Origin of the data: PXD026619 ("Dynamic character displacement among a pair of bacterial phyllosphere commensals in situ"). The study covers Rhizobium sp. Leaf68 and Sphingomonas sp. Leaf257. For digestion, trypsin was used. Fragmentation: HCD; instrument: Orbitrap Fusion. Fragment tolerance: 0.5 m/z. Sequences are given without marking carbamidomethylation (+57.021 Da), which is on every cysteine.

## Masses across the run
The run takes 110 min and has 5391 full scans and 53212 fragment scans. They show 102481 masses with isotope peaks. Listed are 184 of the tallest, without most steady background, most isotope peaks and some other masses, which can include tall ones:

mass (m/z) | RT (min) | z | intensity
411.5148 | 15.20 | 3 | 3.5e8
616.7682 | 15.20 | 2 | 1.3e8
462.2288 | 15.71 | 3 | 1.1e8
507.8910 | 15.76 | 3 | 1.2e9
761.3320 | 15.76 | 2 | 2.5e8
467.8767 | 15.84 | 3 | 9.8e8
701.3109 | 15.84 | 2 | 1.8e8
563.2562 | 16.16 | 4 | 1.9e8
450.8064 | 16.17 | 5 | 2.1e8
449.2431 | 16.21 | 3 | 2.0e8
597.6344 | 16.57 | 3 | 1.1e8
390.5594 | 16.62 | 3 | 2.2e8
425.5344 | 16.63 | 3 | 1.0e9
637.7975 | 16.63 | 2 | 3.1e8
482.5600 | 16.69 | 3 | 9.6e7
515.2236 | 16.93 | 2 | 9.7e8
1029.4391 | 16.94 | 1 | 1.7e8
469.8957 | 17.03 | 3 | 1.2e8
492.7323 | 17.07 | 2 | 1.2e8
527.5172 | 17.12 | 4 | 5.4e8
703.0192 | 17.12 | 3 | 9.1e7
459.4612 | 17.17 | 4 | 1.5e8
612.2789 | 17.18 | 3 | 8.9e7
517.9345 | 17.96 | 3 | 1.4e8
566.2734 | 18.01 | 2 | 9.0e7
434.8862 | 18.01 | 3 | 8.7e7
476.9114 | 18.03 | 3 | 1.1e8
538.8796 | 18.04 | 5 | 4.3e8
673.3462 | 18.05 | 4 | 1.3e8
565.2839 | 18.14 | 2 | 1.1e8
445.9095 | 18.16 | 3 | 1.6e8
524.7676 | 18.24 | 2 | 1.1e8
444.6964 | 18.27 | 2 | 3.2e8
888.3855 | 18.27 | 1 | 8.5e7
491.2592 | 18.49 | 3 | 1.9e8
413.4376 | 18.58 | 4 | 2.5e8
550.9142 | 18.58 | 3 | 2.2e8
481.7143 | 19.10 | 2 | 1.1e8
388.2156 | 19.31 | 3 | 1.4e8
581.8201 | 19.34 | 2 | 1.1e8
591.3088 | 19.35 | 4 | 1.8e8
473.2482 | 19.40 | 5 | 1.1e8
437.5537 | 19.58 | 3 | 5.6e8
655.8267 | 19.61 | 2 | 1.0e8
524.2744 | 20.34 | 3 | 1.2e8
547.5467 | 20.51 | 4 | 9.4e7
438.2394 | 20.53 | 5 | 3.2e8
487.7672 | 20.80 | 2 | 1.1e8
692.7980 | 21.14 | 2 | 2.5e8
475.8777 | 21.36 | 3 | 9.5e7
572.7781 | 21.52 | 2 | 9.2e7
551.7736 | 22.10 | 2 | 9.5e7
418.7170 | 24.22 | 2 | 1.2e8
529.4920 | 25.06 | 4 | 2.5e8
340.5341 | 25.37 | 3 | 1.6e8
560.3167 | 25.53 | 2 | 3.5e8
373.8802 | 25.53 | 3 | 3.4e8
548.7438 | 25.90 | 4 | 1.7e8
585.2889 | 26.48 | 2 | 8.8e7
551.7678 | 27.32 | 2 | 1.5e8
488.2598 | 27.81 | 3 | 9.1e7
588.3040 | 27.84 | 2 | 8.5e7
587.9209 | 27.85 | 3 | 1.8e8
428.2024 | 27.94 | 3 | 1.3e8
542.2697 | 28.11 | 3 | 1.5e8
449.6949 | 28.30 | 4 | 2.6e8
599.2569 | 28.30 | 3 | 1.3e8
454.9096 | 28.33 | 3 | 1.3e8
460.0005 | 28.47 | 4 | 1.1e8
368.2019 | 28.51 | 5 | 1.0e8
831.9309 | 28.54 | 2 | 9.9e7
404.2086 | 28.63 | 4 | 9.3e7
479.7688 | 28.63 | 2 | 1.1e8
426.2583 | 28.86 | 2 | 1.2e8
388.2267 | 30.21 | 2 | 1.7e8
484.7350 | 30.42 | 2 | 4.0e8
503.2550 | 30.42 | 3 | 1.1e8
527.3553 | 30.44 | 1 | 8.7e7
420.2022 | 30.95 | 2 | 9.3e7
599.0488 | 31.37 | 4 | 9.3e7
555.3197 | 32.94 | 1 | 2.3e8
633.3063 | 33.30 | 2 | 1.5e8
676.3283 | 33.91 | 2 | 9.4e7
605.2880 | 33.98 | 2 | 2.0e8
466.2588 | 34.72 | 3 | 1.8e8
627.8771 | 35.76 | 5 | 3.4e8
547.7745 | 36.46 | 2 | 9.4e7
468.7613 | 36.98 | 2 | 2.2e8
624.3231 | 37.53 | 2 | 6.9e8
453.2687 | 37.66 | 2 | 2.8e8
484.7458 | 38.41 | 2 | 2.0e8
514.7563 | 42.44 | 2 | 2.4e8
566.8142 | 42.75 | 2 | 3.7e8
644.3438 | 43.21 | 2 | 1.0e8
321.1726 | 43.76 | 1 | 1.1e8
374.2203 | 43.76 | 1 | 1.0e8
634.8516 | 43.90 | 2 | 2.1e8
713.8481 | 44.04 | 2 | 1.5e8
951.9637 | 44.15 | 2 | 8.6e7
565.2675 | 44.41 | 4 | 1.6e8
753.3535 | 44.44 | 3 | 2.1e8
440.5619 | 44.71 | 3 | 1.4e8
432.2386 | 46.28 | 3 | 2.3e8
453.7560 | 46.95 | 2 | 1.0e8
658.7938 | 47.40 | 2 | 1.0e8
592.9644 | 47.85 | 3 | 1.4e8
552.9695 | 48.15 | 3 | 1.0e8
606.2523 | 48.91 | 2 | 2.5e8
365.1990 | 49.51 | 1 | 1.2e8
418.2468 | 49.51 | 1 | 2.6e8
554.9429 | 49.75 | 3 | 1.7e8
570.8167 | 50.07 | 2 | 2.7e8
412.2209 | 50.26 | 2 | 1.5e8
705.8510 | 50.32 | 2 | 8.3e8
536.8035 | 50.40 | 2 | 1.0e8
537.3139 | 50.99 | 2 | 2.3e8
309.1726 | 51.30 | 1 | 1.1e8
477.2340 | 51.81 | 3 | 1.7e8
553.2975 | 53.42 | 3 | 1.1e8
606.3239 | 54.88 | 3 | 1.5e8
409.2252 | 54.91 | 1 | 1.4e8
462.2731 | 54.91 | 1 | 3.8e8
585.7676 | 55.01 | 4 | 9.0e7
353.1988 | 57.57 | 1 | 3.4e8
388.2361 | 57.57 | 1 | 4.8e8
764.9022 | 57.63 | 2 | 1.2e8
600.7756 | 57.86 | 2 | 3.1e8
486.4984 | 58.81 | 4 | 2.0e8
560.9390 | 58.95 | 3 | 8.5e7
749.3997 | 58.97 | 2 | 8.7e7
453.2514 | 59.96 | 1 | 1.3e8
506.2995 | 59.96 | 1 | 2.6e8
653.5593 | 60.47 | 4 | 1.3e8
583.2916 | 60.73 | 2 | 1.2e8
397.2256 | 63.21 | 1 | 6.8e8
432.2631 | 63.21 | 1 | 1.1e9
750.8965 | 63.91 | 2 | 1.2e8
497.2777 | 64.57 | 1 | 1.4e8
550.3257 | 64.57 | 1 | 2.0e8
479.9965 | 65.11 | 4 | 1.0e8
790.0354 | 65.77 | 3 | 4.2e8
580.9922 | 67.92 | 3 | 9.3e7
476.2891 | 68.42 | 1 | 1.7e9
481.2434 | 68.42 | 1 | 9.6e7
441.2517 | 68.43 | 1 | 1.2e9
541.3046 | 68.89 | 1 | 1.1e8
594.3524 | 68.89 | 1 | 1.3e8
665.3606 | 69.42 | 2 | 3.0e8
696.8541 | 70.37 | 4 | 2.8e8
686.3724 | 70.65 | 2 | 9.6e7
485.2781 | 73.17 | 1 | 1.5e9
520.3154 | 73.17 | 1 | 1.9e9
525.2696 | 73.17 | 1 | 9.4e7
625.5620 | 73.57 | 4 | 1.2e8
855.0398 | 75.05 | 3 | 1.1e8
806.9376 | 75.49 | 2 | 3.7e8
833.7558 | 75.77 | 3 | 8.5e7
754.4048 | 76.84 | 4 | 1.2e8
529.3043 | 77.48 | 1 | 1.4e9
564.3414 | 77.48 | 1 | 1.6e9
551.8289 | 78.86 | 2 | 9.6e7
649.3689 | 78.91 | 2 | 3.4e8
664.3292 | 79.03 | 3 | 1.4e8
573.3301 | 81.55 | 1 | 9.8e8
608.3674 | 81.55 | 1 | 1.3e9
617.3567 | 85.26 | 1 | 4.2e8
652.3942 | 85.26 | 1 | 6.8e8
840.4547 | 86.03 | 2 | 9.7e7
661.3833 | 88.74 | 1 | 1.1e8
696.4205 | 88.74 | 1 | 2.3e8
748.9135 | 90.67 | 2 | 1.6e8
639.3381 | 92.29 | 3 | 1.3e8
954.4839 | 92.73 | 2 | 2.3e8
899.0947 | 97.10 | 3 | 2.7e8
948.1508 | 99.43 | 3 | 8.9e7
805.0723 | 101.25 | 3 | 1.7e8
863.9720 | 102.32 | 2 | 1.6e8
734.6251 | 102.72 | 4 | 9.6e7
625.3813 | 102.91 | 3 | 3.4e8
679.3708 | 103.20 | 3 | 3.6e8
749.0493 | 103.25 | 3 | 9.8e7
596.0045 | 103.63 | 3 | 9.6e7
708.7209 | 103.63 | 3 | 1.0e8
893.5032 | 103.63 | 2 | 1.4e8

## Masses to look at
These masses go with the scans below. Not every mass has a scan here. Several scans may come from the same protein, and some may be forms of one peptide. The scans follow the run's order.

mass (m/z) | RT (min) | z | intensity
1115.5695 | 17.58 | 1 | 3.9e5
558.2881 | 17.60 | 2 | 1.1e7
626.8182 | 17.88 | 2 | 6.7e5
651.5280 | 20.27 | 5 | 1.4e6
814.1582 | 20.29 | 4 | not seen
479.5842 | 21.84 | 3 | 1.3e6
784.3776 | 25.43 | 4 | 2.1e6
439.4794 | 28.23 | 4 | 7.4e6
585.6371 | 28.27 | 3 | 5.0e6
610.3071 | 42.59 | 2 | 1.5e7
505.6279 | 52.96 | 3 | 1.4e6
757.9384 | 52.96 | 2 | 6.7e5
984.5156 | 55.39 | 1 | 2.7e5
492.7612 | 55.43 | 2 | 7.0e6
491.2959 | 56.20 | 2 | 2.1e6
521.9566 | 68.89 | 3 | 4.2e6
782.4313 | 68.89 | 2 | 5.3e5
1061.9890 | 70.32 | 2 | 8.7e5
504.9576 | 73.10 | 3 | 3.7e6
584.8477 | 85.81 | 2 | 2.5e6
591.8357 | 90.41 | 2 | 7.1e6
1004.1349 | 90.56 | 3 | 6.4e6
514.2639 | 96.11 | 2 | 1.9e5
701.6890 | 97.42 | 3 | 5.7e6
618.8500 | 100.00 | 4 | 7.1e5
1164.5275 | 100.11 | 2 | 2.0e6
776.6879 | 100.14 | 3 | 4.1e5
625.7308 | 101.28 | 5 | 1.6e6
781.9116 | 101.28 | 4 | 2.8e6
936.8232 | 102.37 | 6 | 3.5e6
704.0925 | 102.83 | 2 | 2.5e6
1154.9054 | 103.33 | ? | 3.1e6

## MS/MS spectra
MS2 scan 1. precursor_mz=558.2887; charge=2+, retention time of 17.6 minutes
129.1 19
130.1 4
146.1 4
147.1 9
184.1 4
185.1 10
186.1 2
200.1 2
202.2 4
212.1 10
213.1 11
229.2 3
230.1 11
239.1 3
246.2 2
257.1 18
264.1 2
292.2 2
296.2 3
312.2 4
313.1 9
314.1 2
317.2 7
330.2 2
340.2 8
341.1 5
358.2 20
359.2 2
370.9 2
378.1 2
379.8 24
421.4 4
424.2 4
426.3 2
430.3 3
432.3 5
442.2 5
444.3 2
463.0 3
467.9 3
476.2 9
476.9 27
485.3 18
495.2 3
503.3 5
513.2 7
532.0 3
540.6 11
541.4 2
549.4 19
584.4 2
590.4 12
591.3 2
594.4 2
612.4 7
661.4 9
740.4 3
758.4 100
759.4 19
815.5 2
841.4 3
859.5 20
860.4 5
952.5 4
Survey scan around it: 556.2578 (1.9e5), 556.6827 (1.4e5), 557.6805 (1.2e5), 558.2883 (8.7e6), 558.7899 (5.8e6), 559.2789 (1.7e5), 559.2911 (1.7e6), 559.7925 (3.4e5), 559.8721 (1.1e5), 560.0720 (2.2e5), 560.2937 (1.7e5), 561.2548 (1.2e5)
Potential peptides:
1) GAQTPASADAVK - confident
Fragment assignments:
m/z 129.1: b2
m/z 147.1: y1
m/z 239.1: b3-H2O
m/z 246.2: y2
m/z 257.1: b3
m/z 317.2: y3
m/z 340.2: b4-H2O
m/z 358.2: b4
m/z 359.2: b4 isotope
m/z 379.8: y8 2+
m/z 430.3: y9 2+
m/z 432.3: y4
m/z 485.3: y5-H2O or y10-H2O 2+
m/z 503.3: y5
m/z 549.4: precursor-H2O 2+
m/z 590.4: y6
m/z 591.3: y6 isotope
m/z 661.4: y7
m/z 740.4: y8-H2O
m/z 758.4: y8
m/z 759.4: y8 isotope
m/z 841.4: y9-H2O
m/z 859.5: y9
m/z 860.4: y9 isotope
m/z 952.5: b11-NH3

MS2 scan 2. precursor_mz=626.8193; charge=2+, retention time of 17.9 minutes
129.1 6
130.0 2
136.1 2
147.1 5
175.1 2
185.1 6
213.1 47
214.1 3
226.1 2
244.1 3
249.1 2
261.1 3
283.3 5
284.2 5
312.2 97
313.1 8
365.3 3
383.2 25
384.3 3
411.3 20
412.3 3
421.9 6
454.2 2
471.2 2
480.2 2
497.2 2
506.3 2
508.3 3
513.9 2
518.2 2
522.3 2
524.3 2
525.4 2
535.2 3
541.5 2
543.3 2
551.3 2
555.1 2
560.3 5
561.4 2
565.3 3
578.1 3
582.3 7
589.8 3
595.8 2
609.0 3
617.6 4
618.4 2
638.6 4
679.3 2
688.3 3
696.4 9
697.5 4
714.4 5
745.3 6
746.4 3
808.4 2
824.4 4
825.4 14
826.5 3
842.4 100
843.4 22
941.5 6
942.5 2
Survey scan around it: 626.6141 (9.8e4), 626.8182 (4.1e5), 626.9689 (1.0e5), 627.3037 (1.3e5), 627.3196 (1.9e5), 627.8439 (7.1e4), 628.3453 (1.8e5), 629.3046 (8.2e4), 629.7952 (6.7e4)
Potential peptides:
1) PDVVPGKGGGQNQ - confident
Fragment assignments:
m/z 129.1: y1-H2O
m/z 147.1: y1
m/z 185.1: a2
m/z 213.1: b2
m/z 244.1: y2-NH3
m/z 261.1: y2
m/z 312.2: b3
m/z 383.2: a4
m/z 411.3: b4
m/z 412.3: b4 isotope
m/z 508.3: b5
m/z 543.3: y6-NH3
m/z 560.3: y6
m/z 561.4: y6 isotope
m/z 565.3: b6
m/z 688.3: y7
m/z 745.3: y8
m/z 746.4: y8 isotope
m/z 824.4: y9-H2O
m/z 825.4: y9-NH3
m/z 826.5: y9-NH3 isotope
m/z 842.4: y9
m/z 843.4: y9 isotope
m/z 941.5: y10
m/z 942.5: y10 isotope

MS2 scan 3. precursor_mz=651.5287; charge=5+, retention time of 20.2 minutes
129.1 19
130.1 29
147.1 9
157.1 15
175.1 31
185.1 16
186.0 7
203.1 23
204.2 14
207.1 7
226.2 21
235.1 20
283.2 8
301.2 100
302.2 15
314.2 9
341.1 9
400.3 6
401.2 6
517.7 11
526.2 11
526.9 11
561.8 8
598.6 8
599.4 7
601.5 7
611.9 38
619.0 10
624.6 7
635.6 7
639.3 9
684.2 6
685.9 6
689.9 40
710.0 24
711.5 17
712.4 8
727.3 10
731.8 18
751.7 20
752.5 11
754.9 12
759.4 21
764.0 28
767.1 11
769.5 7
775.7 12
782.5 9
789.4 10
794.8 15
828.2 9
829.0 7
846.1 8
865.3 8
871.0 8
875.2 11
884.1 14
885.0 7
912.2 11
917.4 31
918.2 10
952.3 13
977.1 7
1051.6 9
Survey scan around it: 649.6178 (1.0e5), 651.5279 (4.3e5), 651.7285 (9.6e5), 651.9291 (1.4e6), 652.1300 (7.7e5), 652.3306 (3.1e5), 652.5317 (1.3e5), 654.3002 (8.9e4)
Potential peptides:
1) TTESPKQTGAGEPHPGNKAEGKPQDPDVVPGK - confident
Fragment assignments:
m/z 129.1: y1-H2O
m/z 130.1: y1-NH3
m/z 147.1: y1
m/z 175.1: a2
m/z 185.1: b2-H2O
m/z 203.1: b2
m/z 283.2: y3-H2O
m/z 301.2: y3
m/z 314.2: b3-H2O
m/z 400.3: y4
m/z 401.2: b4-H2O
m/z 526.2: b16 3+ or y10 2+
m/z 611.9: y18 3+
m/z 619.0: y12 2+
m/z 689.9: y20 3+
m/z 711.5: y7
m/z 712.4: y7 isotope
m/z 775.7: y23 3+
m/z 828.2: y25 3+
m/z 871.0: y26 3+
m/z 917.4: y18 2+
m/z 952.3: b28 3+
m/z 1051.6: y10

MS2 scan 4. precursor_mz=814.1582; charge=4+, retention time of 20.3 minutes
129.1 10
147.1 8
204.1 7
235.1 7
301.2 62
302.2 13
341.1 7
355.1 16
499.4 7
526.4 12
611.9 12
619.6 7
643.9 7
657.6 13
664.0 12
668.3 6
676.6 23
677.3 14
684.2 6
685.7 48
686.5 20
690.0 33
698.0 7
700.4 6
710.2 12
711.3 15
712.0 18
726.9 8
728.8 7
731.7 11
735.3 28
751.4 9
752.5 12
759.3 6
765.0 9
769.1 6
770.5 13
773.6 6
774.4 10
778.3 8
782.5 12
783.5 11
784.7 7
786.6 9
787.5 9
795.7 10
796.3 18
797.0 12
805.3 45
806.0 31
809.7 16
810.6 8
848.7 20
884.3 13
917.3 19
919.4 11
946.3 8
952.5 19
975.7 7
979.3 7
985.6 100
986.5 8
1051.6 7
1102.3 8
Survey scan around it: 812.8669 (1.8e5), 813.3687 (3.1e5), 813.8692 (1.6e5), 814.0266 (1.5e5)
The same neutral mass as scan 3, in a different charge state and at about the same time. Shared peaks include that scan's b28 3+, y1, y3, y10, y18 2+, y18 3+ and y20 3+.
Potential peptides:
1) TTESPKQTGAGEPHPGNKAEGKPQDPDVVPGK - fairly confident
Fragment assignments:
m/z 129.1: y1-H2O
m/z 147.1: y1
m/z 204.1: y2
m/z 301.2: y3
m/z 499.4: y5
m/z 526.4: y10 2+ or b16 3+
m/z 611.9: y18 3+
m/z 657.6: y19 3+
m/z 690.0: y20 3+
m/z 711.3: y7 or b14 2+
m/z 735.3: b22 3+
m/z 809.7: precursor-H2O 4+
m/z 848.7: b25 3+
m/z 917.3: y18 2+
m/z 919.4: b27 3+
m/z 952.5: b28 3+
m/z 985.6: y19 2+
m/z 1051.6: y10
m/z 1102.3: b22 2+

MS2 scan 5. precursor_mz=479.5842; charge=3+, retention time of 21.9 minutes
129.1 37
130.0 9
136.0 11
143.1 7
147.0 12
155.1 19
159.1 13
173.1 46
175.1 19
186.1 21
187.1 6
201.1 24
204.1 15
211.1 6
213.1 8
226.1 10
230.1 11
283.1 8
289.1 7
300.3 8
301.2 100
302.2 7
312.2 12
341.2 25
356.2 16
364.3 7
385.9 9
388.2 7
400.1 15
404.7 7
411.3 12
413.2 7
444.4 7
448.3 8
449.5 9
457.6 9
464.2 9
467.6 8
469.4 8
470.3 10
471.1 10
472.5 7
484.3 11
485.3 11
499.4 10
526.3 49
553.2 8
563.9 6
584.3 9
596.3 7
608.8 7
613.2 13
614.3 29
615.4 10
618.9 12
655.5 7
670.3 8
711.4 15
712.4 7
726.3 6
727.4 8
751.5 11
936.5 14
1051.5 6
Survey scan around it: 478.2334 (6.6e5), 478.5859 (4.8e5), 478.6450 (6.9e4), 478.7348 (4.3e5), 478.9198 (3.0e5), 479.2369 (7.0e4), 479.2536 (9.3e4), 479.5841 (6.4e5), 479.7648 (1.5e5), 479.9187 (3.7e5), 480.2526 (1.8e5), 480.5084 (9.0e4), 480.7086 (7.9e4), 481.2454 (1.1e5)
Relative to scan 4, this peptide measures about 1816.87 Da lighter. Recurring here: scan 4's y1, y2, y3, y5 and y10.
Potential peptides:
1) AEGKPQDPDVVPGK - confident
Fragment assignments:
m/z 129.1: y1-H2O
m/z 147.0: y1
m/z 173.1: a2
m/z 186.1: y2-H2O
m/z 201.1: b2
m/z 204.1: y2
m/z 230.1: a3
m/z 283.1: y3-H2O
m/z 301.2: y3
m/z 356.2: y7 2+
m/z 400.1: y4
m/z 404.7: y8-H2O 2+
m/z 499.4: y5
m/z 526.3: y10 2+
m/z 596.3: y6-H2O
m/z 614.3: y6
m/z 615.4: y6 isotope
m/z 618.9: y12 2+
m/z 711.4: y7
m/z 712.4: y7 isotope
m/z 726.3: b7
m/z 1051.5: y10

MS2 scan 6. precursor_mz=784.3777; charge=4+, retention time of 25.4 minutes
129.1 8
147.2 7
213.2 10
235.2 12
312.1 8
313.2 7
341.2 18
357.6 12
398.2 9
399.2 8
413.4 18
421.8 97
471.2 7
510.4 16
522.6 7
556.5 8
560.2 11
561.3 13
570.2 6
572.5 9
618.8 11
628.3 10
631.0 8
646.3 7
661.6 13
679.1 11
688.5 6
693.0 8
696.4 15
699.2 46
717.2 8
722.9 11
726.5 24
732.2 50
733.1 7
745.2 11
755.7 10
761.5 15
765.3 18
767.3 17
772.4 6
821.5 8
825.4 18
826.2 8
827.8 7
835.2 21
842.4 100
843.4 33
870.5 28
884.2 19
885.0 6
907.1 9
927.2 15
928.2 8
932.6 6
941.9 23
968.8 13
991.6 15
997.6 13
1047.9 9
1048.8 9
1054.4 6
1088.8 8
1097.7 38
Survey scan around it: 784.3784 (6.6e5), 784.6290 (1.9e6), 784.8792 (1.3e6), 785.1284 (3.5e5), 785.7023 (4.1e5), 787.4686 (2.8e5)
Relative to scan 2, the neutral mass is about 1881.86 Da heavier. The peaks in common include scan 2's y1, y6, y7, y8 and y9.
Potential peptides:
1) [Gln->pyro-Glu]-QTGAGEPHPGNKAEGKPQDPDVVPGKGGGQNQ - fairly confident
Fragment assignments:
m/z 129.1: y1-H2O
m/z 147.2: y1
m/z 213.2: b2
m/z 341.2: b4
m/z 398.2: b5
m/z 421.8: y9 2+
m/z 510.4: b6-NH3
m/z 560.2: y6
m/z 688.5: y7
m/z 699.2: b21 3+
m/z 732.2: b22 3+
m/z 745.2: y8
m/z 761.5: b8
m/z 765.3: b23 3+
m/z 842.4: y9
m/z 843.4: y9 isotope
m/z 870.5: y26 3+
m/z 1047.9: b21 2+
m/z 1088.8: b22-H2O 2+
m/z 1097.7: b22 2+

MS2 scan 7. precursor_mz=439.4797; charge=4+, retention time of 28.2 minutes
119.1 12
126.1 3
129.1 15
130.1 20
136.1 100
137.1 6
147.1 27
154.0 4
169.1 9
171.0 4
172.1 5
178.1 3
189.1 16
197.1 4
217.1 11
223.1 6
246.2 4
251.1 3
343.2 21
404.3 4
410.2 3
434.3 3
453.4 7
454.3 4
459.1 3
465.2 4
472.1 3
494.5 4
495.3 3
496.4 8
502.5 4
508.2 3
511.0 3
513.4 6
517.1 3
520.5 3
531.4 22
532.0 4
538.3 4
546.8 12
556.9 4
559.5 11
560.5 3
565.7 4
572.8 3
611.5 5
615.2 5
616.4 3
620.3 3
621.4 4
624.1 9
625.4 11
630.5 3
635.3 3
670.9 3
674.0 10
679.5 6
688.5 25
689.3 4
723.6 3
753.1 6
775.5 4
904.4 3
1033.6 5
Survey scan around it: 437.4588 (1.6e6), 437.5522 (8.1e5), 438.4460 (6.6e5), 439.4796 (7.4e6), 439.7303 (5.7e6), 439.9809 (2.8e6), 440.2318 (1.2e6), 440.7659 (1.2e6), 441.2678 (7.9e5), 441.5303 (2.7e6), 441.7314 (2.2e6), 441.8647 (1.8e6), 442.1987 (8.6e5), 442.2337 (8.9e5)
Potential peptides:
1) YSEEEKRVVYEPVK - confident
Fragment assignments:
m/z 129.1: y1-H2O
m/z 130.1: y1-NH3
m/z 136.1: Imm-Y
m/z 147.1: y1
m/z 223.1: a2
m/z 246.2: y2
m/z 251.1: b2
m/z 343.2: y3
m/z 559.5: y9 2+
m/z 620.3: b5-H2O
m/z 624.1: y10 2+
m/z 635.3: y5
m/z 688.5: y11 2+
m/z 753.1: y12 2+
m/z 904.4: b7-H2O

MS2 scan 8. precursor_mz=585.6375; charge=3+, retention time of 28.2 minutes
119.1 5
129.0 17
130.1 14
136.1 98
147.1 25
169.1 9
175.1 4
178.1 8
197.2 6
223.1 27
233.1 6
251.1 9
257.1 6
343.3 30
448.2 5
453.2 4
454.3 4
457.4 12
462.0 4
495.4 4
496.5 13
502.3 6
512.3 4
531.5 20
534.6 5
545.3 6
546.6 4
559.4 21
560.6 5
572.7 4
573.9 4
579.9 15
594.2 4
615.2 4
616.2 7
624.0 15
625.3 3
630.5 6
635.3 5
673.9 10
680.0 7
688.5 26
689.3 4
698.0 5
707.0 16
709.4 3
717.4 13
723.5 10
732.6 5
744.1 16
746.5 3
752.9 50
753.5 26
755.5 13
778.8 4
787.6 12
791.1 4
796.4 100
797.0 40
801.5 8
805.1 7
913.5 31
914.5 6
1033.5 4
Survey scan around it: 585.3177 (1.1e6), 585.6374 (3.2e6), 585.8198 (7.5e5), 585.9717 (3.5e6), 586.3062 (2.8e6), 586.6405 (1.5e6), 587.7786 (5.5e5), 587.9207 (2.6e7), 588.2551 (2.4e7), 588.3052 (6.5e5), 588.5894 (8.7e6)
Same neutral mass as scan 7, at another charge and at about the same time. The peaks in common include scan 7's b2, y1, y3, y5, y9 2+, y10 2+, y11 2+ and y12 2+.
Potential peptides:
1) YSEEEKRVVYEPVK - confident
Fragment assignments:
m/z 129.0: y1-H2O
m/z 136.1: Imm-Y
m/z 147.1: y1
m/z 223.1: a2
m/z 233.1: b2-H2O
m/z 251.1: b2
m/z 343.3: y3
m/z 495.4: y8 2+
m/z 559.4: y9 2+
m/z 579.9: precursor-H2O 3+
m/z 624.0: y10 2+
m/z 635.3: y5
m/z 688.5: y11 2+
m/z 707.0: b11 2+
m/z 717.4: y6-NH3
m/z 744.1: y12-H2O 2+
m/z 752.9: y12 2+
m/z 755.5: b12 2+
m/z 787.6: y13-H2O 2+
m/z 796.4: y13 2+
m/z 805.1: b13 2+

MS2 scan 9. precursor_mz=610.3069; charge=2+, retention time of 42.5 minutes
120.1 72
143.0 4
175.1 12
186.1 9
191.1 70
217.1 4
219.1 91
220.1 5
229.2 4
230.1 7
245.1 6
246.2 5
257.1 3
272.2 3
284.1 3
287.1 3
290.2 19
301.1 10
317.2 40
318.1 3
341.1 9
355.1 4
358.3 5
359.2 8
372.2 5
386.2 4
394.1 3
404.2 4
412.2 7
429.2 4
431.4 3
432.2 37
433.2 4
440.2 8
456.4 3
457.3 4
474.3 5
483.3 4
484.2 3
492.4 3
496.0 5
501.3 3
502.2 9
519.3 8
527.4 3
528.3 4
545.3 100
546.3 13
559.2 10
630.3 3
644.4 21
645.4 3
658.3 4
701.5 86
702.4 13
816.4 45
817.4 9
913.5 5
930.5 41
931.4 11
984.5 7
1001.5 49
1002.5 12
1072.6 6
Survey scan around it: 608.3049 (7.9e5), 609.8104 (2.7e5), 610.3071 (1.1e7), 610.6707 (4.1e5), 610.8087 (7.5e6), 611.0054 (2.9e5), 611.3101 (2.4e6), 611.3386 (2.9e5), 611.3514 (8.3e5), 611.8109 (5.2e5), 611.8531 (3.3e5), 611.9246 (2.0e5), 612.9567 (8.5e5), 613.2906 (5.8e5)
Potential peptides:
1) FAANDGVIDAAR - confident
Fragment assignments:
m/z 175.1: y1
m/z 191.1: a2
m/z 219.1: b2
m/z 229.2: y2-NH3
m/z 246.2: y2
m/z 272.2: b3-H2O
m/z 290.2: b3
m/z 317.2: y3
m/z 386.2: b4-H2O
m/z 404.2: b4
m/z 432.2: y4
m/z 433.2: y4 isotope
m/z 502.2: b5-NH3
m/z 519.3: b5
m/z 527.4: y5-H2O
m/z 528.3: y5-NH3
m/z 545.3: y5
m/z 546.3: y5 isotope
m/z 559.2: b6-NH3
m/z 644.4: y6
m/z 645.4: y6 isotope
m/z 658.3: b7-NH3
m/z 701.5: y7
m/z 702.4: y7 isotope
m/z 816.4: y8
m/z 817.4: y8 isotope
m/z 913.5: y9-NH3
m/z 930.5: y9
m/z 931.4: y9 isotope
m/z 984.5: y10-NH3
m/z 1001.5: y10
m/z 1002.5: y10 isotope
m/z 1072.6: y11

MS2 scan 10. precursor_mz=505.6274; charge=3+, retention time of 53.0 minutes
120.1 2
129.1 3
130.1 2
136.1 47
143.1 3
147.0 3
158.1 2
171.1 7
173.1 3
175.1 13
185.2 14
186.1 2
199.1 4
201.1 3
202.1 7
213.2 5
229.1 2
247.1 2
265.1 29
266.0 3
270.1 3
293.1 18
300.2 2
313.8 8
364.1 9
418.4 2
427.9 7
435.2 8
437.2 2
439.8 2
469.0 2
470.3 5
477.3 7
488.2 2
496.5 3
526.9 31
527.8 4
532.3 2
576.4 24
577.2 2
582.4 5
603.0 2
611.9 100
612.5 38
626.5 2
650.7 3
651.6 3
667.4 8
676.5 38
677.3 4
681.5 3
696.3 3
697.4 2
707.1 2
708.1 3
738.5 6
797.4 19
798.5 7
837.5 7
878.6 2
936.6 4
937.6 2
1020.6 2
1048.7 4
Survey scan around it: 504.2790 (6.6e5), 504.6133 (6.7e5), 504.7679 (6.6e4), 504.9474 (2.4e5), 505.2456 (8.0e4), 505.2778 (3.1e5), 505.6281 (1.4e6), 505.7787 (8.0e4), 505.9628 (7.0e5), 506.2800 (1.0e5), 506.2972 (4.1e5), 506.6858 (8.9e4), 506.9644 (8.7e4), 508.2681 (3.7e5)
Potential peptides:
1) YEAVVVVERPVVR - confident
Fragment assignments:
m/z 136.1: Imm-Y
m/z 158.1: y1-NH3
m/z 175.1: y1
m/z 265.1: a2
m/z 293.1: b2
m/z 364.1: b3
m/z 427.9: y7 2+
m/z 435.2: a4
m/z 470.3: y4
m/z 477.3: y8 2+
m/z 526.9: y9 2+
m/z 576.4: y10 2+
m/z 611.9: y11 2+
m/z 626.5: y5
m/z 667.4: y12-H2O 2+
m/z 676.5: y12 2+

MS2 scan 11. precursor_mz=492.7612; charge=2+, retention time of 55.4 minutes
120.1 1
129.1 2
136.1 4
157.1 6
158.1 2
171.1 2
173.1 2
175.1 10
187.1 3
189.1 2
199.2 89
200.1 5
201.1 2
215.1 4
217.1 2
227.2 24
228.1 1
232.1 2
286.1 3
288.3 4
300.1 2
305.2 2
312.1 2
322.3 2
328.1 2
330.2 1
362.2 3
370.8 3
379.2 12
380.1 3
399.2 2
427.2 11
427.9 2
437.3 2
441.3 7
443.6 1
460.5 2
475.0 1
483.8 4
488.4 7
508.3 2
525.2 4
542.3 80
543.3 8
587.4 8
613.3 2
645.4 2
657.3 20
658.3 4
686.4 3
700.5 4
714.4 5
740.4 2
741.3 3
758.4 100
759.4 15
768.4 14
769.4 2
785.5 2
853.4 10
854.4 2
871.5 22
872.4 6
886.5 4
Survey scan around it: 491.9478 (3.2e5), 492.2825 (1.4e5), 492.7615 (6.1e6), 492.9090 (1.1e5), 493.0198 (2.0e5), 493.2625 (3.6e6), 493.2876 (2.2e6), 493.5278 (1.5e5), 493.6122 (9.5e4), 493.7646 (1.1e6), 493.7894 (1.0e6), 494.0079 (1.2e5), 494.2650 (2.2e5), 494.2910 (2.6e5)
Potential peptides:
1) ILTDYGFR - confident
Fragment assignments:
m/z 120.1: Imm-F
m/z 136.1: Imm-Y
m/z 157.1: y1-H2O
m/z 175.1: y1
m/z 199.2: a2
m/z 227.2: b2
m/z 305.2: y2-NH3
m/z 328.1: b3
m/z 362.2: y3-NH3
m/z 379.2: y3
m/z 380.1: y3 isotope
m/z 427.2: y7-H2O 2+
m/z 483.8: precursor-H2O 2+
m/z 525.2: y4-NH3
m/z 542.3: y4
m/z 543.3: y4 isotope
m/z 645.4: b6-H2O
m/z 657.3: y5
m/z 658.3: y5 isotope
m/z 740.4: y6-H2O
m/z 741.3: y6-NH3
m/z 758.4: y6
m/z 759.4: y6 isotope
m/z 853.4: y7-H2O
m/z 871.5: y7
m/z 872.4: y7 isotope

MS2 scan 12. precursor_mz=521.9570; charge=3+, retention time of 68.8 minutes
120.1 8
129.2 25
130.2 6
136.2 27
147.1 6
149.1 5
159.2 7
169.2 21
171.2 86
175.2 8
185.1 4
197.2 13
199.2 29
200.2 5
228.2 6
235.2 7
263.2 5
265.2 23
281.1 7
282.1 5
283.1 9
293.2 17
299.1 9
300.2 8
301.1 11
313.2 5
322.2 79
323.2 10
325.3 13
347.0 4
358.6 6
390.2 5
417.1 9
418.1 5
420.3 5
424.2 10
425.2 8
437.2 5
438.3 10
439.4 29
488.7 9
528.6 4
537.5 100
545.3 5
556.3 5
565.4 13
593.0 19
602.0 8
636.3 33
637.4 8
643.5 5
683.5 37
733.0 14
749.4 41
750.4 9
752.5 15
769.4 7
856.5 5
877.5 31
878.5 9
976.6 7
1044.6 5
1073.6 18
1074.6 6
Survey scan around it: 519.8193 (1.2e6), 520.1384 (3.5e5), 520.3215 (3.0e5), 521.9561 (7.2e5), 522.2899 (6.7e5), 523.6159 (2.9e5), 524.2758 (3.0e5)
Potential peptides:
1) VVYEPVKLAQDFR - confident
Fragment assignments:
m/z 120.1: Imm-F
m/z 136.2: Imm-Y
m/z 171.2: a2
m/z 175.2: y1
m/z 199.2: b2
m/z 283.1: y4 2+
m/z 293.2: y7 3+
m/z 322.2: y2
m/z 420.3: y3-NH3
m/z 437.2: y3
m/z 439.4: y7 2+
m/z 488.7: y8 2+
m/z 537.5: y9 2+
m/z 565.4: y4
m/z 593.0: y10-H2O 2+
m/z 602.0: y10 2+
m/z 636.3: y5
m/z 637.4: y5 isotope
m/z 683.5: y11 2+
m/z 733.0: y12 2+
m/z 749.4: y6
m/z 750.4: y6 isotope
m/z 877.5: y7
m/z 878.5: y7 isotope
m/z 976.6: y8
m/z 1073.6: y9
m/z 1074.6: y9 isotope

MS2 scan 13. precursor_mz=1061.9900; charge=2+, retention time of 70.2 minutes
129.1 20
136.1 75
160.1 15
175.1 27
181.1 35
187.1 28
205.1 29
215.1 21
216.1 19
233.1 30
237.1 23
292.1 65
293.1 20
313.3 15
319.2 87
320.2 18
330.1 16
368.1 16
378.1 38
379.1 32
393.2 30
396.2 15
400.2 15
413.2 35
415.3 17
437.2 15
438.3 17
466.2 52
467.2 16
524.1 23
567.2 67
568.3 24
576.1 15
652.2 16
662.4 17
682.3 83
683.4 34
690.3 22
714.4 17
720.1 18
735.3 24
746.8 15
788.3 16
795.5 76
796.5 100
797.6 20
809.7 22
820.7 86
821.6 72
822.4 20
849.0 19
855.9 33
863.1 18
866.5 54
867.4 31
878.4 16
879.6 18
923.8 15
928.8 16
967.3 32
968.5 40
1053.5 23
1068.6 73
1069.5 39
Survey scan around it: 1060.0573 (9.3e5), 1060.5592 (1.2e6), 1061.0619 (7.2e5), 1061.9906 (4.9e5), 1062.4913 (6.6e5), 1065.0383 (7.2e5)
Potential peptides:
1) MTYQSGGSSGVTTALDTFGSR - confident
Fragment assignments:
m/z 136.1: Imm-Y
m/z 175.1: y1
m/z 205.1: a2
m/z 215.1: b2-H2O
m/z 233.1: b2
m/z 319.2: y3
m/z 378.1: b3-H2O
m/z 396.2: b3
m/z 466.2: y4
m/z 467.2: y4 isotope
m/z 524.1: b4
m/z 567.2: y5
m/z 568.3: y5 isotope
m/z 682.3: y6
m/z 683.4: y6 isotope
m/z 795.5: y7
m/z 866.5: y8
m/z 867.4: y8 isotope
m/z 967.3: y9
m/z 1068.6: y10
m/z 1069.5: y10 isotope

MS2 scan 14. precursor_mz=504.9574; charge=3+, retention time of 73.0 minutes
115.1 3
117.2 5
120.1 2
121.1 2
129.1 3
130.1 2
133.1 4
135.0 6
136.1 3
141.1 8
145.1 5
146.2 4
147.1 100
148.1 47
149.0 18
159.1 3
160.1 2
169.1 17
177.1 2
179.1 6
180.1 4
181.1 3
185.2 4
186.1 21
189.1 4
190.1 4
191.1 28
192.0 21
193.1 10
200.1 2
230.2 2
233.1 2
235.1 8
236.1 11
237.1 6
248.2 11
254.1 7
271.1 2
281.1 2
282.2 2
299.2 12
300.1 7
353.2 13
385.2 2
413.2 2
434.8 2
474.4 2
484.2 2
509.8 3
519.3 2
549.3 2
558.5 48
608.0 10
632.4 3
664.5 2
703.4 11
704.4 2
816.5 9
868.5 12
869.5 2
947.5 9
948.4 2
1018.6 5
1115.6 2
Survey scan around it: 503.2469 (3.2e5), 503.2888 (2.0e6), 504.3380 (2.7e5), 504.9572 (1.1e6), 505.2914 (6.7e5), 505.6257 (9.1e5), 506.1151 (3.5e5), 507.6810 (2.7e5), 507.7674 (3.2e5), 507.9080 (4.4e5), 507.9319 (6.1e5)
Potential peptides:
1) ANLVPAMIALRDTK - confident
Fragment assignments:
m/z 129.1: y1-H2O
m/z 147.1: y1
m/z 169.1: b2-NH3
m/z 186.1: b2
m/z 230.2: y2-H2O
m/z 248.2: y2
m/z 282.2: b3-NH3
m/z 299.2: b3
m/z 474.4: y8 2+
m/z 509.8: y9 2+
m/z 519.3: y4
m/z 558.5: y10 2+
m/z 608.0: y11 2+
m/z 632.4: y5
m/z 703.4: y6
m/z 704.4: y6 isotope
m/z 816.5: y7
m/z 947.5: y8
m/z 948.4: y8 isotope
m/z 1018.6: y9
m/z 1115.6: y10

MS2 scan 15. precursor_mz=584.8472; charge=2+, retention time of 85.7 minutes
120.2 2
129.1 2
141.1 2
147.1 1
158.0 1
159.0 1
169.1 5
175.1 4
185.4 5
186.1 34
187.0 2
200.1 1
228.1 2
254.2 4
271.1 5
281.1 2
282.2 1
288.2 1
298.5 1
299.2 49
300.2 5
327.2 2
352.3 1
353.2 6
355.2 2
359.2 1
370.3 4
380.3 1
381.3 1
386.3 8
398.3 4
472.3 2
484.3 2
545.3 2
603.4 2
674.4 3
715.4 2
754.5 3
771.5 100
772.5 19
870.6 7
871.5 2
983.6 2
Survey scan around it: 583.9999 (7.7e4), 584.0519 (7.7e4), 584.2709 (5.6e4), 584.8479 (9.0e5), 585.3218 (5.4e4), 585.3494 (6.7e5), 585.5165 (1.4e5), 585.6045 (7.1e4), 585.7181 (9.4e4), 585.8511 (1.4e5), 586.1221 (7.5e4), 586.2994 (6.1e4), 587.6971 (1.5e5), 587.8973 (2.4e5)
Against scan 14, the neutral mass is about 344.17 Da lighter. Shared peaks include that scan's b2 and b3. Shifted by that mass: scan 14's y4 to 175.1 (y1 here), y5 to 288.2 (y2 here), y6 to 359.2 (y3 here), y7 to 472.3 (y4 here), y8 to 603.4 (y5 here).
Potential peptides:
1) ANLVPAMIALR - confident
Fragment assignments:
m/z 169.1: b2-NH3
m/z 175.1: y1
m/z 186.1: b2
m/z 288.2: y2
m/z 299.2: b3
m/z 359.2: y3
m/z 370.3: a4
m/z 386.3: y7 2+
m/z 398.3: b4
m/z 472.3: y4
m/z 603.4: y5
m/z 674.4: y6
m/z 754.5: y7-NH3
m/z 771.5: y7
m/z 772.5: y7 isotope
m/z 870.6: y8
m/z 871.5: y8 isotope
m/z 983.6: y9

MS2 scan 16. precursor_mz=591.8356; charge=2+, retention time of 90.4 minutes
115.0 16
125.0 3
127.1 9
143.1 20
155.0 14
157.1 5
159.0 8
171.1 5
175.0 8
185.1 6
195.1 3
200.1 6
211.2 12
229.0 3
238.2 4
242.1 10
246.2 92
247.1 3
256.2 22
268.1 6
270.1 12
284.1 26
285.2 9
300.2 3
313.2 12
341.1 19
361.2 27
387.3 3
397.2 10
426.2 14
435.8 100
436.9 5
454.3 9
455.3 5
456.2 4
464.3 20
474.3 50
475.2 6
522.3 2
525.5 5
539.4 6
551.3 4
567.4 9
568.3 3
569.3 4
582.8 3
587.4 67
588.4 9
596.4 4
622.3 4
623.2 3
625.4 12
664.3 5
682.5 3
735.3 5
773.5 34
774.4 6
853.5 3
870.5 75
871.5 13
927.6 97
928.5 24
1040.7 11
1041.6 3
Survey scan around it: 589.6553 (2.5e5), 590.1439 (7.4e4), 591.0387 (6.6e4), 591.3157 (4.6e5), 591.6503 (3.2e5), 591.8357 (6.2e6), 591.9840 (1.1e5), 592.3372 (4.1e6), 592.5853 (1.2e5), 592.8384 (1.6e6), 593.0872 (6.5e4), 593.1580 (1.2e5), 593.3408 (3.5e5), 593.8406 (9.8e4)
Potential peptides:
1) AALGPWLIDAR - tentative
2) AALGPWLLDAR - tentative
I/L variants: identical fragment masses.
Fragment assignments for the leading candidate:
m/z 115.0: a2
m/z 143.1: b2
m/z 157.1: y1-H2O
m/z 159.0: Imm-W
m/z 175.0: y1
m/z 238.2: b3-H2O
m/z 246.2: y2
m/z 256.2: b3
m/z 313.2: b4
m/z 361.2: y3
m/z 387.3: y6 2+
m/z 435.8: y7 2+
m/z 464.3: y8 2+
m/z 474.3: y4
m/z 475.2: y4 isotope
m/z 569.3: y5-H2O
m/z 582.8: precursor-H2O 2+
m/z 587.4: y5
m/z 588.4: y5 isotope
m/z 596.4: b6
m/z 773.5: y6
m/z 774.4: y6 isotope
m/z 853.5: y7-NH3
m/z 870.5: y7
m/z 871.5: y7 isotope
m/z 927.6: y8
m/z 928.5: y8 isotope
m/z 1040.7: y9
m/z 1041.6: y9 isotope

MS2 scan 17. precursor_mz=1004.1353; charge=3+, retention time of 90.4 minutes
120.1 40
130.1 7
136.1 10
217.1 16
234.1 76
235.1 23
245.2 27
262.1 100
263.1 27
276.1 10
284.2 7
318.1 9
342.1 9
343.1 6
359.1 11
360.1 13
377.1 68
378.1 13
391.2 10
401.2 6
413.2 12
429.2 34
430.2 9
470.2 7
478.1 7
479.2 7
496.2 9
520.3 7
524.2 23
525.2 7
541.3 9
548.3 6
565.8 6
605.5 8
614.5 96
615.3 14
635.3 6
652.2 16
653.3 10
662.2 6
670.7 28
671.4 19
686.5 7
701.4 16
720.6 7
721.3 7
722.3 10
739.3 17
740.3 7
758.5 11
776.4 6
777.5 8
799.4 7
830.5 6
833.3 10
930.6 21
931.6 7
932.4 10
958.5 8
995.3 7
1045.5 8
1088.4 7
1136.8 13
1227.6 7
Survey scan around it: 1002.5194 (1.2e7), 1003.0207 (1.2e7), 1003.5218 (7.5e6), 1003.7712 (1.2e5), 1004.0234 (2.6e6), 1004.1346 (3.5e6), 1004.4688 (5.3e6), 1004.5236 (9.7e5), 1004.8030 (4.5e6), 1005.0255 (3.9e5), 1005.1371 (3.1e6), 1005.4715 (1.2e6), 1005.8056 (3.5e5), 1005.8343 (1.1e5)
Potential peptides:
1) NFDFQSPWEGAEYVLPGDEKGSQPQGK - confident
Fragment assignments:
m/z 120.1: Imm-F
m/z 130.1: y1-NH3
m/z 136.1: Imm-Y
m/z 234.1: a2
m/z 245.2: b2-NH3
m/z 262.1: b2
m/z 359.1: b3-H2O
m/z 360.1: b3-NH3
m/z 377.1: b3
m/z 378.1: b3 isotope
m/z 429.2: y4
m/z 430.2: y4 isotope
m/z 496.2: a4
m/z 524.2: b4
m/z 525.2: b4 isotope
m/z 565.8: y11 2+
m/z 614.5: y12 2+
m/z 635.3: b5-NH3
m/z 652.2: b5
m/z 670.7: y13 2+
m/z 701.4: y7
m/z 720.6: y14 2+
m/z 721.3: b6-H2O
m/z 722.3: b6-NH3
m/z 739.3: b6
m/z 740.3: b6 isotope
m/z 777.5: b13-H2O 2+
m/z 930.6: y18 2+
m/z 932.4: b16-H2O 2+ or b16-NH3 2+
m/z 958.5: y9
m/z 1136.8: y21 2+

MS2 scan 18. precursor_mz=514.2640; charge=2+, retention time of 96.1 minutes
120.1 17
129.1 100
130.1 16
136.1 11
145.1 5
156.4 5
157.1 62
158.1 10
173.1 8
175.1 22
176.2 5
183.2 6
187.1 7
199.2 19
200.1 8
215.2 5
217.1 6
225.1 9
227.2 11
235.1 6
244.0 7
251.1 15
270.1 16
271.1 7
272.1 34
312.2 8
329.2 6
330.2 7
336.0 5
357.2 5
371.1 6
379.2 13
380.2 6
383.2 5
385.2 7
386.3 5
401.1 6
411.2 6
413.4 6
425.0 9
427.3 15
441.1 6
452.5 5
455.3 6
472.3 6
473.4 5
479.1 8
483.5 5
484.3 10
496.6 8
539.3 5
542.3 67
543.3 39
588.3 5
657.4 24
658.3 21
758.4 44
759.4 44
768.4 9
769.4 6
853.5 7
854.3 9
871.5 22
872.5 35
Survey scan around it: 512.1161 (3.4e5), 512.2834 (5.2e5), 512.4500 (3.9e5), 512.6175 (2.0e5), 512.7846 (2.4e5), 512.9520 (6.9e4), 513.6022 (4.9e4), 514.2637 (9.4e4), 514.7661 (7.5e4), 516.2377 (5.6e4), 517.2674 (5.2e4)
Compared with scan 11, this peptide measures about 43.01 Da heavier. The peaks in common include that scan's y1, y3, y4, y5, y6 and y7. Shifted by that mass: scan 11's b2 to 270.1.
Potential peptides:
1) [Carbamyl]-ILTDYGFR - fairly confident
Fragment assignments:
m/z 120.1: Imm-F
m/z 129.1: a1
m/z 136.1: Imm-Y
m/z 157.1: b1
m/z 175.1: y1
m/z 270.1: b2
m/z 329.2: y5 2+
m/z 379.2: y3
m/z 542.3: y4
m/z 657.4: y5
m/z 758.4: y6
m/z 854.3: y7-NH3
m/z 871.5: y7

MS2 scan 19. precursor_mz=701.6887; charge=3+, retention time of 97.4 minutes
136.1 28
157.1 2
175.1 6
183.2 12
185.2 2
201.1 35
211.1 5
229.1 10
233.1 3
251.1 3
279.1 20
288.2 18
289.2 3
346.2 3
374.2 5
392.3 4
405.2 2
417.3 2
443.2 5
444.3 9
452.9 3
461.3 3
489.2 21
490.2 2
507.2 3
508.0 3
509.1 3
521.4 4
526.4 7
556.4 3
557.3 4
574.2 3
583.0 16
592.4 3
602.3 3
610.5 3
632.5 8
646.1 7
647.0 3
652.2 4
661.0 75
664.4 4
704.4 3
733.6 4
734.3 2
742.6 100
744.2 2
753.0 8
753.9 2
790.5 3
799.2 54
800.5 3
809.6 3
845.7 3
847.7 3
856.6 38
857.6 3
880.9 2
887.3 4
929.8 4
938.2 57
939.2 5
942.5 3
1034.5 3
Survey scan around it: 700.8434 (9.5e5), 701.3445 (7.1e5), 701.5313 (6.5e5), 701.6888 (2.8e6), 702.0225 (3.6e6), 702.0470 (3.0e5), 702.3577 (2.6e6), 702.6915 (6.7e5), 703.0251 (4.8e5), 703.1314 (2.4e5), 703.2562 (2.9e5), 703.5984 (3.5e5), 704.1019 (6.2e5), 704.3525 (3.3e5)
Potential peptides:
1) EVYDLYGVLFSGNSDLRR - confident
Fragment assignments:
m/z 136.1: Imm-Y
m/z 157.1: y1-H2O
m/z 175.1: y1
m/z 201.1: a2
m/z 211.1: b2-H2O
m/z 229.1: b2
m/z 374.2: b3-H2O
m/z 392.3: b3
m/z 444.3: y3
m/z 489.2: b4-H2O or y13-H2O 3+
m/z 507.2: b4
m/z 526.4: y9 2+
m/z 583.0: y10 2+
m/z 602.3: b5-H2O
m/z 632.5: y11 2+
m/z 661.0: y12 2+
m/z 742.6: y13 2+
m/z 799.2: y14 2+
m/z 856.6: y15 2+
m/z 938.2: y16 2+

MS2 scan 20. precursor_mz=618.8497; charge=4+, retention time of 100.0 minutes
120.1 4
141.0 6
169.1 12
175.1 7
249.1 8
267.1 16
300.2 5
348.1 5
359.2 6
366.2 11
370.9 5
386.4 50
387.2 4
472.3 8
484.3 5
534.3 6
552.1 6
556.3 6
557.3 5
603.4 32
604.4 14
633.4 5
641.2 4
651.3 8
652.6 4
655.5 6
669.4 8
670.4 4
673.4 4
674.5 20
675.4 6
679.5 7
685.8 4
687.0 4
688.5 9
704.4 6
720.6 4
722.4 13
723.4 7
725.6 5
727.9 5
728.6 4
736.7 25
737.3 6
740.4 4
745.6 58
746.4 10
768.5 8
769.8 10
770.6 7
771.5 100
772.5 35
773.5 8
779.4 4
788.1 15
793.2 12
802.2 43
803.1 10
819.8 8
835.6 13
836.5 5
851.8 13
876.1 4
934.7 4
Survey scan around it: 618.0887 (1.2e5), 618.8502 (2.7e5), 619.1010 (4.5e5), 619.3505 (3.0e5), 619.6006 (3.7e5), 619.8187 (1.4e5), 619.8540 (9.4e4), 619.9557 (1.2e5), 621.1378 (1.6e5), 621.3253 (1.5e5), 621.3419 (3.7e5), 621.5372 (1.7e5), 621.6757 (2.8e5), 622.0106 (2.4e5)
Relative to scan 15, the neutral mass is about 1303.69 Da heavier. Shared peaks include scan 15's y1, y3, y4, y5, y6, y7 and y7 2+.
Potential peptides:
1) EHVGEVALVVDRANLVPAMIALR - confident
Fragment assignments:
m/z 175.1: y1
m/z 249.1: b2-H2O
m/z 267.1: b2
m/z 359.2: y3
m/z 366.2: b3
m/z 386.4: y7 2+
m/z 472.3: y4
m/z 534.3: b5-H2O
m/z 603.4: y5
m/z 604.4: y5 isotope
m/z 651.3: b6
m/z 674.5: y6
m/z 675.4: y6 isotope
m/z 688.5: b13 2+
m/z 704.4: b7-H2O
m/z 720.6: y13 2+
m/z 722.4: b7
m/z 723.4: b7 isotope
m/z 745.6: b14 2+
m/z 771.5: y7
m/z 772.5: y7 isotope
m/z 793.2: b15-H2O 2+
m/z 802.2: b15 2+
m/z 835.6: b8
m/z 836.5: b8 isotope
m/z 851.8: b16 2+
m/z 876.1: y16 2+

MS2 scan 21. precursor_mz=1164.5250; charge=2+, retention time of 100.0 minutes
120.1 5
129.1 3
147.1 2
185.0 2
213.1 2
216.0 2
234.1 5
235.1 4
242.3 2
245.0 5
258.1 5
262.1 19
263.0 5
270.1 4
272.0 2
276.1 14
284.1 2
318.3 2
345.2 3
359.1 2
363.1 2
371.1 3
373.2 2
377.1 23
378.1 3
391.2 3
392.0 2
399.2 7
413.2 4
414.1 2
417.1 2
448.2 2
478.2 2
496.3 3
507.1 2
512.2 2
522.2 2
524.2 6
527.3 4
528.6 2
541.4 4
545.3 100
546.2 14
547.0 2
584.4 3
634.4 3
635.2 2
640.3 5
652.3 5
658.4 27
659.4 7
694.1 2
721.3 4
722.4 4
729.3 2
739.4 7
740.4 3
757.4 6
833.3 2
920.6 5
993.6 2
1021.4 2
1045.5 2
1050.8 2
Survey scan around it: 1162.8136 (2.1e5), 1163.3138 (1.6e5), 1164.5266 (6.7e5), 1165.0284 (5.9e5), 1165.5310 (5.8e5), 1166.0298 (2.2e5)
Relative to scan 17, the neutral mass is about 682.35 Da lighter. Shared peaks include that scan's b2, b3, b4, b5 and b6. Moved by the same mass: scan 17's y9 to 276.1 (y2 here).
Potential peptides:
1) NFDFQSPWEGAEYVLPGDEK - confident
Fragment assignments:
m/z 120.1: Imm-F
m/z 129.1: y1-H2O
m/z 147.1: y1
m/z 234.1: a2
m/z 245.0: b2-NH3
m/z 258.1: y2-H2O
m/z 262.1: b2
m/z 276.1: y2
m/z 359.1: b3-H2O
m/z 373.2: y3-H2O
m/z 377.1: b3
m/z 378.1: b3 isotope
m/z 391.2: y3
m/z 448.2: y4
m/z 496.3: a4
m/z 524.2: b4
m/z 527.3: y5-H2O
m/z 545.3: y5
m/z 546.2: y5 isotope
m/z 634.4: b5-H2O
m/z 652.3: b5
m/z 658.4: y6
m/z 659.4: y6 isotope
m/z 721.3: b6-H2O
m/z 739.4: b6
m/z 757.4: y7
m/z 920.6: y8

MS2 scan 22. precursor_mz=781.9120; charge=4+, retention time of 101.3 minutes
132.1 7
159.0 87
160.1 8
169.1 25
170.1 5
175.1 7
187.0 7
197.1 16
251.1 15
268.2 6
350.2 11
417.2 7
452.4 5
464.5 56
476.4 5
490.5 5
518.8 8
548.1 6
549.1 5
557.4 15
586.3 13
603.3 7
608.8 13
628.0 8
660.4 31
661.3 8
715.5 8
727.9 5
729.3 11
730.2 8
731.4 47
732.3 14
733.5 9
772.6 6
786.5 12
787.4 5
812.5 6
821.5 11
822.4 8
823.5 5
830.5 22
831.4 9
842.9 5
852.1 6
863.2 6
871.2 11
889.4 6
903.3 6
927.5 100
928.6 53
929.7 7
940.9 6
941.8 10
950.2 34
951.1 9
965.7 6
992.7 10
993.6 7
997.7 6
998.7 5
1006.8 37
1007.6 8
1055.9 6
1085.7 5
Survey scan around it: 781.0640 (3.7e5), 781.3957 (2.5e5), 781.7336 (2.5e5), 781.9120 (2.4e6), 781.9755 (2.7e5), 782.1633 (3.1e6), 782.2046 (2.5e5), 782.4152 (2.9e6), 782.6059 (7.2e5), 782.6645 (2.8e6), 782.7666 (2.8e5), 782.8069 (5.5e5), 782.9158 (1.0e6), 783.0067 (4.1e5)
Potential peptides:
1) LHVHVSTDEDKPVPSVTGLWPVAGWLER - confident
Fragment assignments:
m/z 159.0: Imm-W
m/z 175.1: y1
m/z 251.1: b2
m/z 350.2: b3
m/z 417.2: y3
m/z 464.5: y8 2+
m/z 557.4: y9 2+
m/z 586.3: b5
m/z 603.3: y4
m/z 660.4: y5
m/z 661.3: y5 isotope
m/z 729.3: b13 2+
m/z 731.4: y6
m/z 732.3: y6 isotope
m/z 821.5: b15 2+
m/z 830.5: y7
m/z 831.4: y7 isotope
m/z 871.2: b16 2+
m/z 889.4: b8
m/z 927.5: y8
m/z 928.6: y8 isotope
m/z 950.2: b18 2+
m/z 1006.8: b19 2+

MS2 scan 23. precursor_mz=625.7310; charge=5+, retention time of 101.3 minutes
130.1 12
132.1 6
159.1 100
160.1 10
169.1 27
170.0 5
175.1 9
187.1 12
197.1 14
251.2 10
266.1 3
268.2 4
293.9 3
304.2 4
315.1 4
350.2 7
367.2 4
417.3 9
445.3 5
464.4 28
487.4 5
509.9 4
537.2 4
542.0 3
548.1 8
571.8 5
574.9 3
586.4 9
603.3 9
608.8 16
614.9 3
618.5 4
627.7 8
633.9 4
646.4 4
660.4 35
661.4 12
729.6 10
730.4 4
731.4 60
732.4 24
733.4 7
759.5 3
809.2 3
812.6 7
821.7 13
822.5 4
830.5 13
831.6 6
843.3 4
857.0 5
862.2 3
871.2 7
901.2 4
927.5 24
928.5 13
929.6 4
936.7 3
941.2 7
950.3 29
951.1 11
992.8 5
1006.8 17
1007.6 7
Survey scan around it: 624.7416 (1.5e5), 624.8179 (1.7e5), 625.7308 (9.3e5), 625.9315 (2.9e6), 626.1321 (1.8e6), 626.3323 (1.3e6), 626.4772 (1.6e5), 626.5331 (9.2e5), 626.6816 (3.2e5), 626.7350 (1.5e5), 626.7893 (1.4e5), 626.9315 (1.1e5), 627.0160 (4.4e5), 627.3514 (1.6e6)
Same neutral mass as scan 22, at another charge and at about the same time. Recurring here: that scan's y1, y3, y4, y5, y6, y7, y8 and y8 2+.
Potential peptides:
1) LHVHVSTDEDKPVPSVTGLWPVAGWLER - confident
Fragment assignments:
m/z 159.1: Imm-W
m/z 175.1: y1
m/z 251.2: b2
m/z 304.2: y2
m/z 350.2: b3
m/z 417.3: y3
m/z 445.3: b8 2+
m/z 464.4: y8 2+
m/z 487.4: b4
m/z 586.4: b5
m/z 603.3: y4
m/z 660.4: y5
m/z 661.4: y5 isotope
m/z 729.6: b13 2+
m/z 731.4: y6
m/z 732.4: y6 isotope
m/z 821.7: b15 2+
m/z 830.5: y7
m/z 831.6: y7 isotope
m/z 927.5: y8
m/z 928.5: y8 isotope
m/z 950.3: b18 2+
m/z 1006.8: b19 2+

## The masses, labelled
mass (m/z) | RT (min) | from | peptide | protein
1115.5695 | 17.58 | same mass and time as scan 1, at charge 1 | GAQTPASADAVK | nuoC
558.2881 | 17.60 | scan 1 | GAQTPASADAVK | nuoC
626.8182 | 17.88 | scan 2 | PDVVPGKGGGQNQ | nuoC
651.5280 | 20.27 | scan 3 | TTESPKQTGAGEPHPGNKAEGKPQDPDVVPGK | nuoC
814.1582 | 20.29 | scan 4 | TTESPKQTGAGEPHPGNKAEGKPQDPDVVPGK | nuoC
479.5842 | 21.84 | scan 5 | AEGKPQDPDVVPGK | nuoC
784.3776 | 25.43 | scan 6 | [Gln->pyro-Glu]-QTGAGEPHPGNKAEGKPQDPDVVPGKGGGQNQ | nuoC
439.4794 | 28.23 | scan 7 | YSEEEKRVVYEPVK | nuoC
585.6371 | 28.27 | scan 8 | YSEEEKRVVYEPVK | nuoC
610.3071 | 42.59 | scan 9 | FAANDGVIDAAR | a variant or close relative of nuoC
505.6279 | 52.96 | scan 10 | YEAVVVVERPVVR | Transglutaminase family protein (A0ABU5LPQ1)
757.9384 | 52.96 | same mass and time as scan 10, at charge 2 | YEAVVVVERPVVR | Transglutaminase family protein (A0ABU5LPQ1)
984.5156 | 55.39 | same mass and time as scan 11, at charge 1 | ILTDYGFR | nuoC
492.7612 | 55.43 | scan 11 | ILTDYGFR | nuoC
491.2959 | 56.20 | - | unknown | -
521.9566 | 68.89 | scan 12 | VVYEPVKLAQDFR | nuoC
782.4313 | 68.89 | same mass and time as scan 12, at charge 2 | VVYEPVKLAQDFR | nuoC
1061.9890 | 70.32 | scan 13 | MTYQSGGSSGVTTALDTFGSR | Transglutaminase family protein (A0ABU5LPQ1)
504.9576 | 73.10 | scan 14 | ANLVPAMIALRDTK | nuoC
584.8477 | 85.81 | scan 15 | ANLVPAMIALR | nuoC
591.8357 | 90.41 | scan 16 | AALGPWLIDAR (I or L uncertain) | nuoC
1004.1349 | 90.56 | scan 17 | NFDFQSPWEGAEYVLPGDEKGSQPQGK | nuoC
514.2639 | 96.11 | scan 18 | [Carbamyl]-ILTDYGFR | nuoC
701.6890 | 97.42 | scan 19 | EVYDLYGVLFSGNSDLRR | nuoC
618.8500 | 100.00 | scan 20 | EHVGEVALVVDRANLVPAMIALR | nuoC
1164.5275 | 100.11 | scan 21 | NFDFQSPWEGAEYVLPGDEK | nuoC
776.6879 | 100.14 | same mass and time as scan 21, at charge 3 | NFDFQSPWEGAEYVLPGDEK | nuoC
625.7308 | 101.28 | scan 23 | LHVHVSTDEDKPVPSVTGLWPVAGWLER | nuoC
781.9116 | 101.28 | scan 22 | LHVHVSTDEDKPVPSVTGLWPVAGWLER | nuoC
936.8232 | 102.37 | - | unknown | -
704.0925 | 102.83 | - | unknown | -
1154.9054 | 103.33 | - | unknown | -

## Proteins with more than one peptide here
- Scans 1, 2, 3, 4, 5, 6, 7, 8, 9, 11, 12, 14, 15, 16, 17, 18, 19, 20, 21, 22 and 23: 17 peptides of NADH-quinone oxidoreductase subunit C (nuoC, A0ABU5LNP7, Sphingomonas sanguinis) or of its close relatives.
- Scans 10 and 13: 2 peptides of Transglutaminase family protein (N4G62_07720, A0ABU5LPQ1, Sphingomonas sanguinis). These scans cover residues 71-83 and 142-162 of its 262 residues.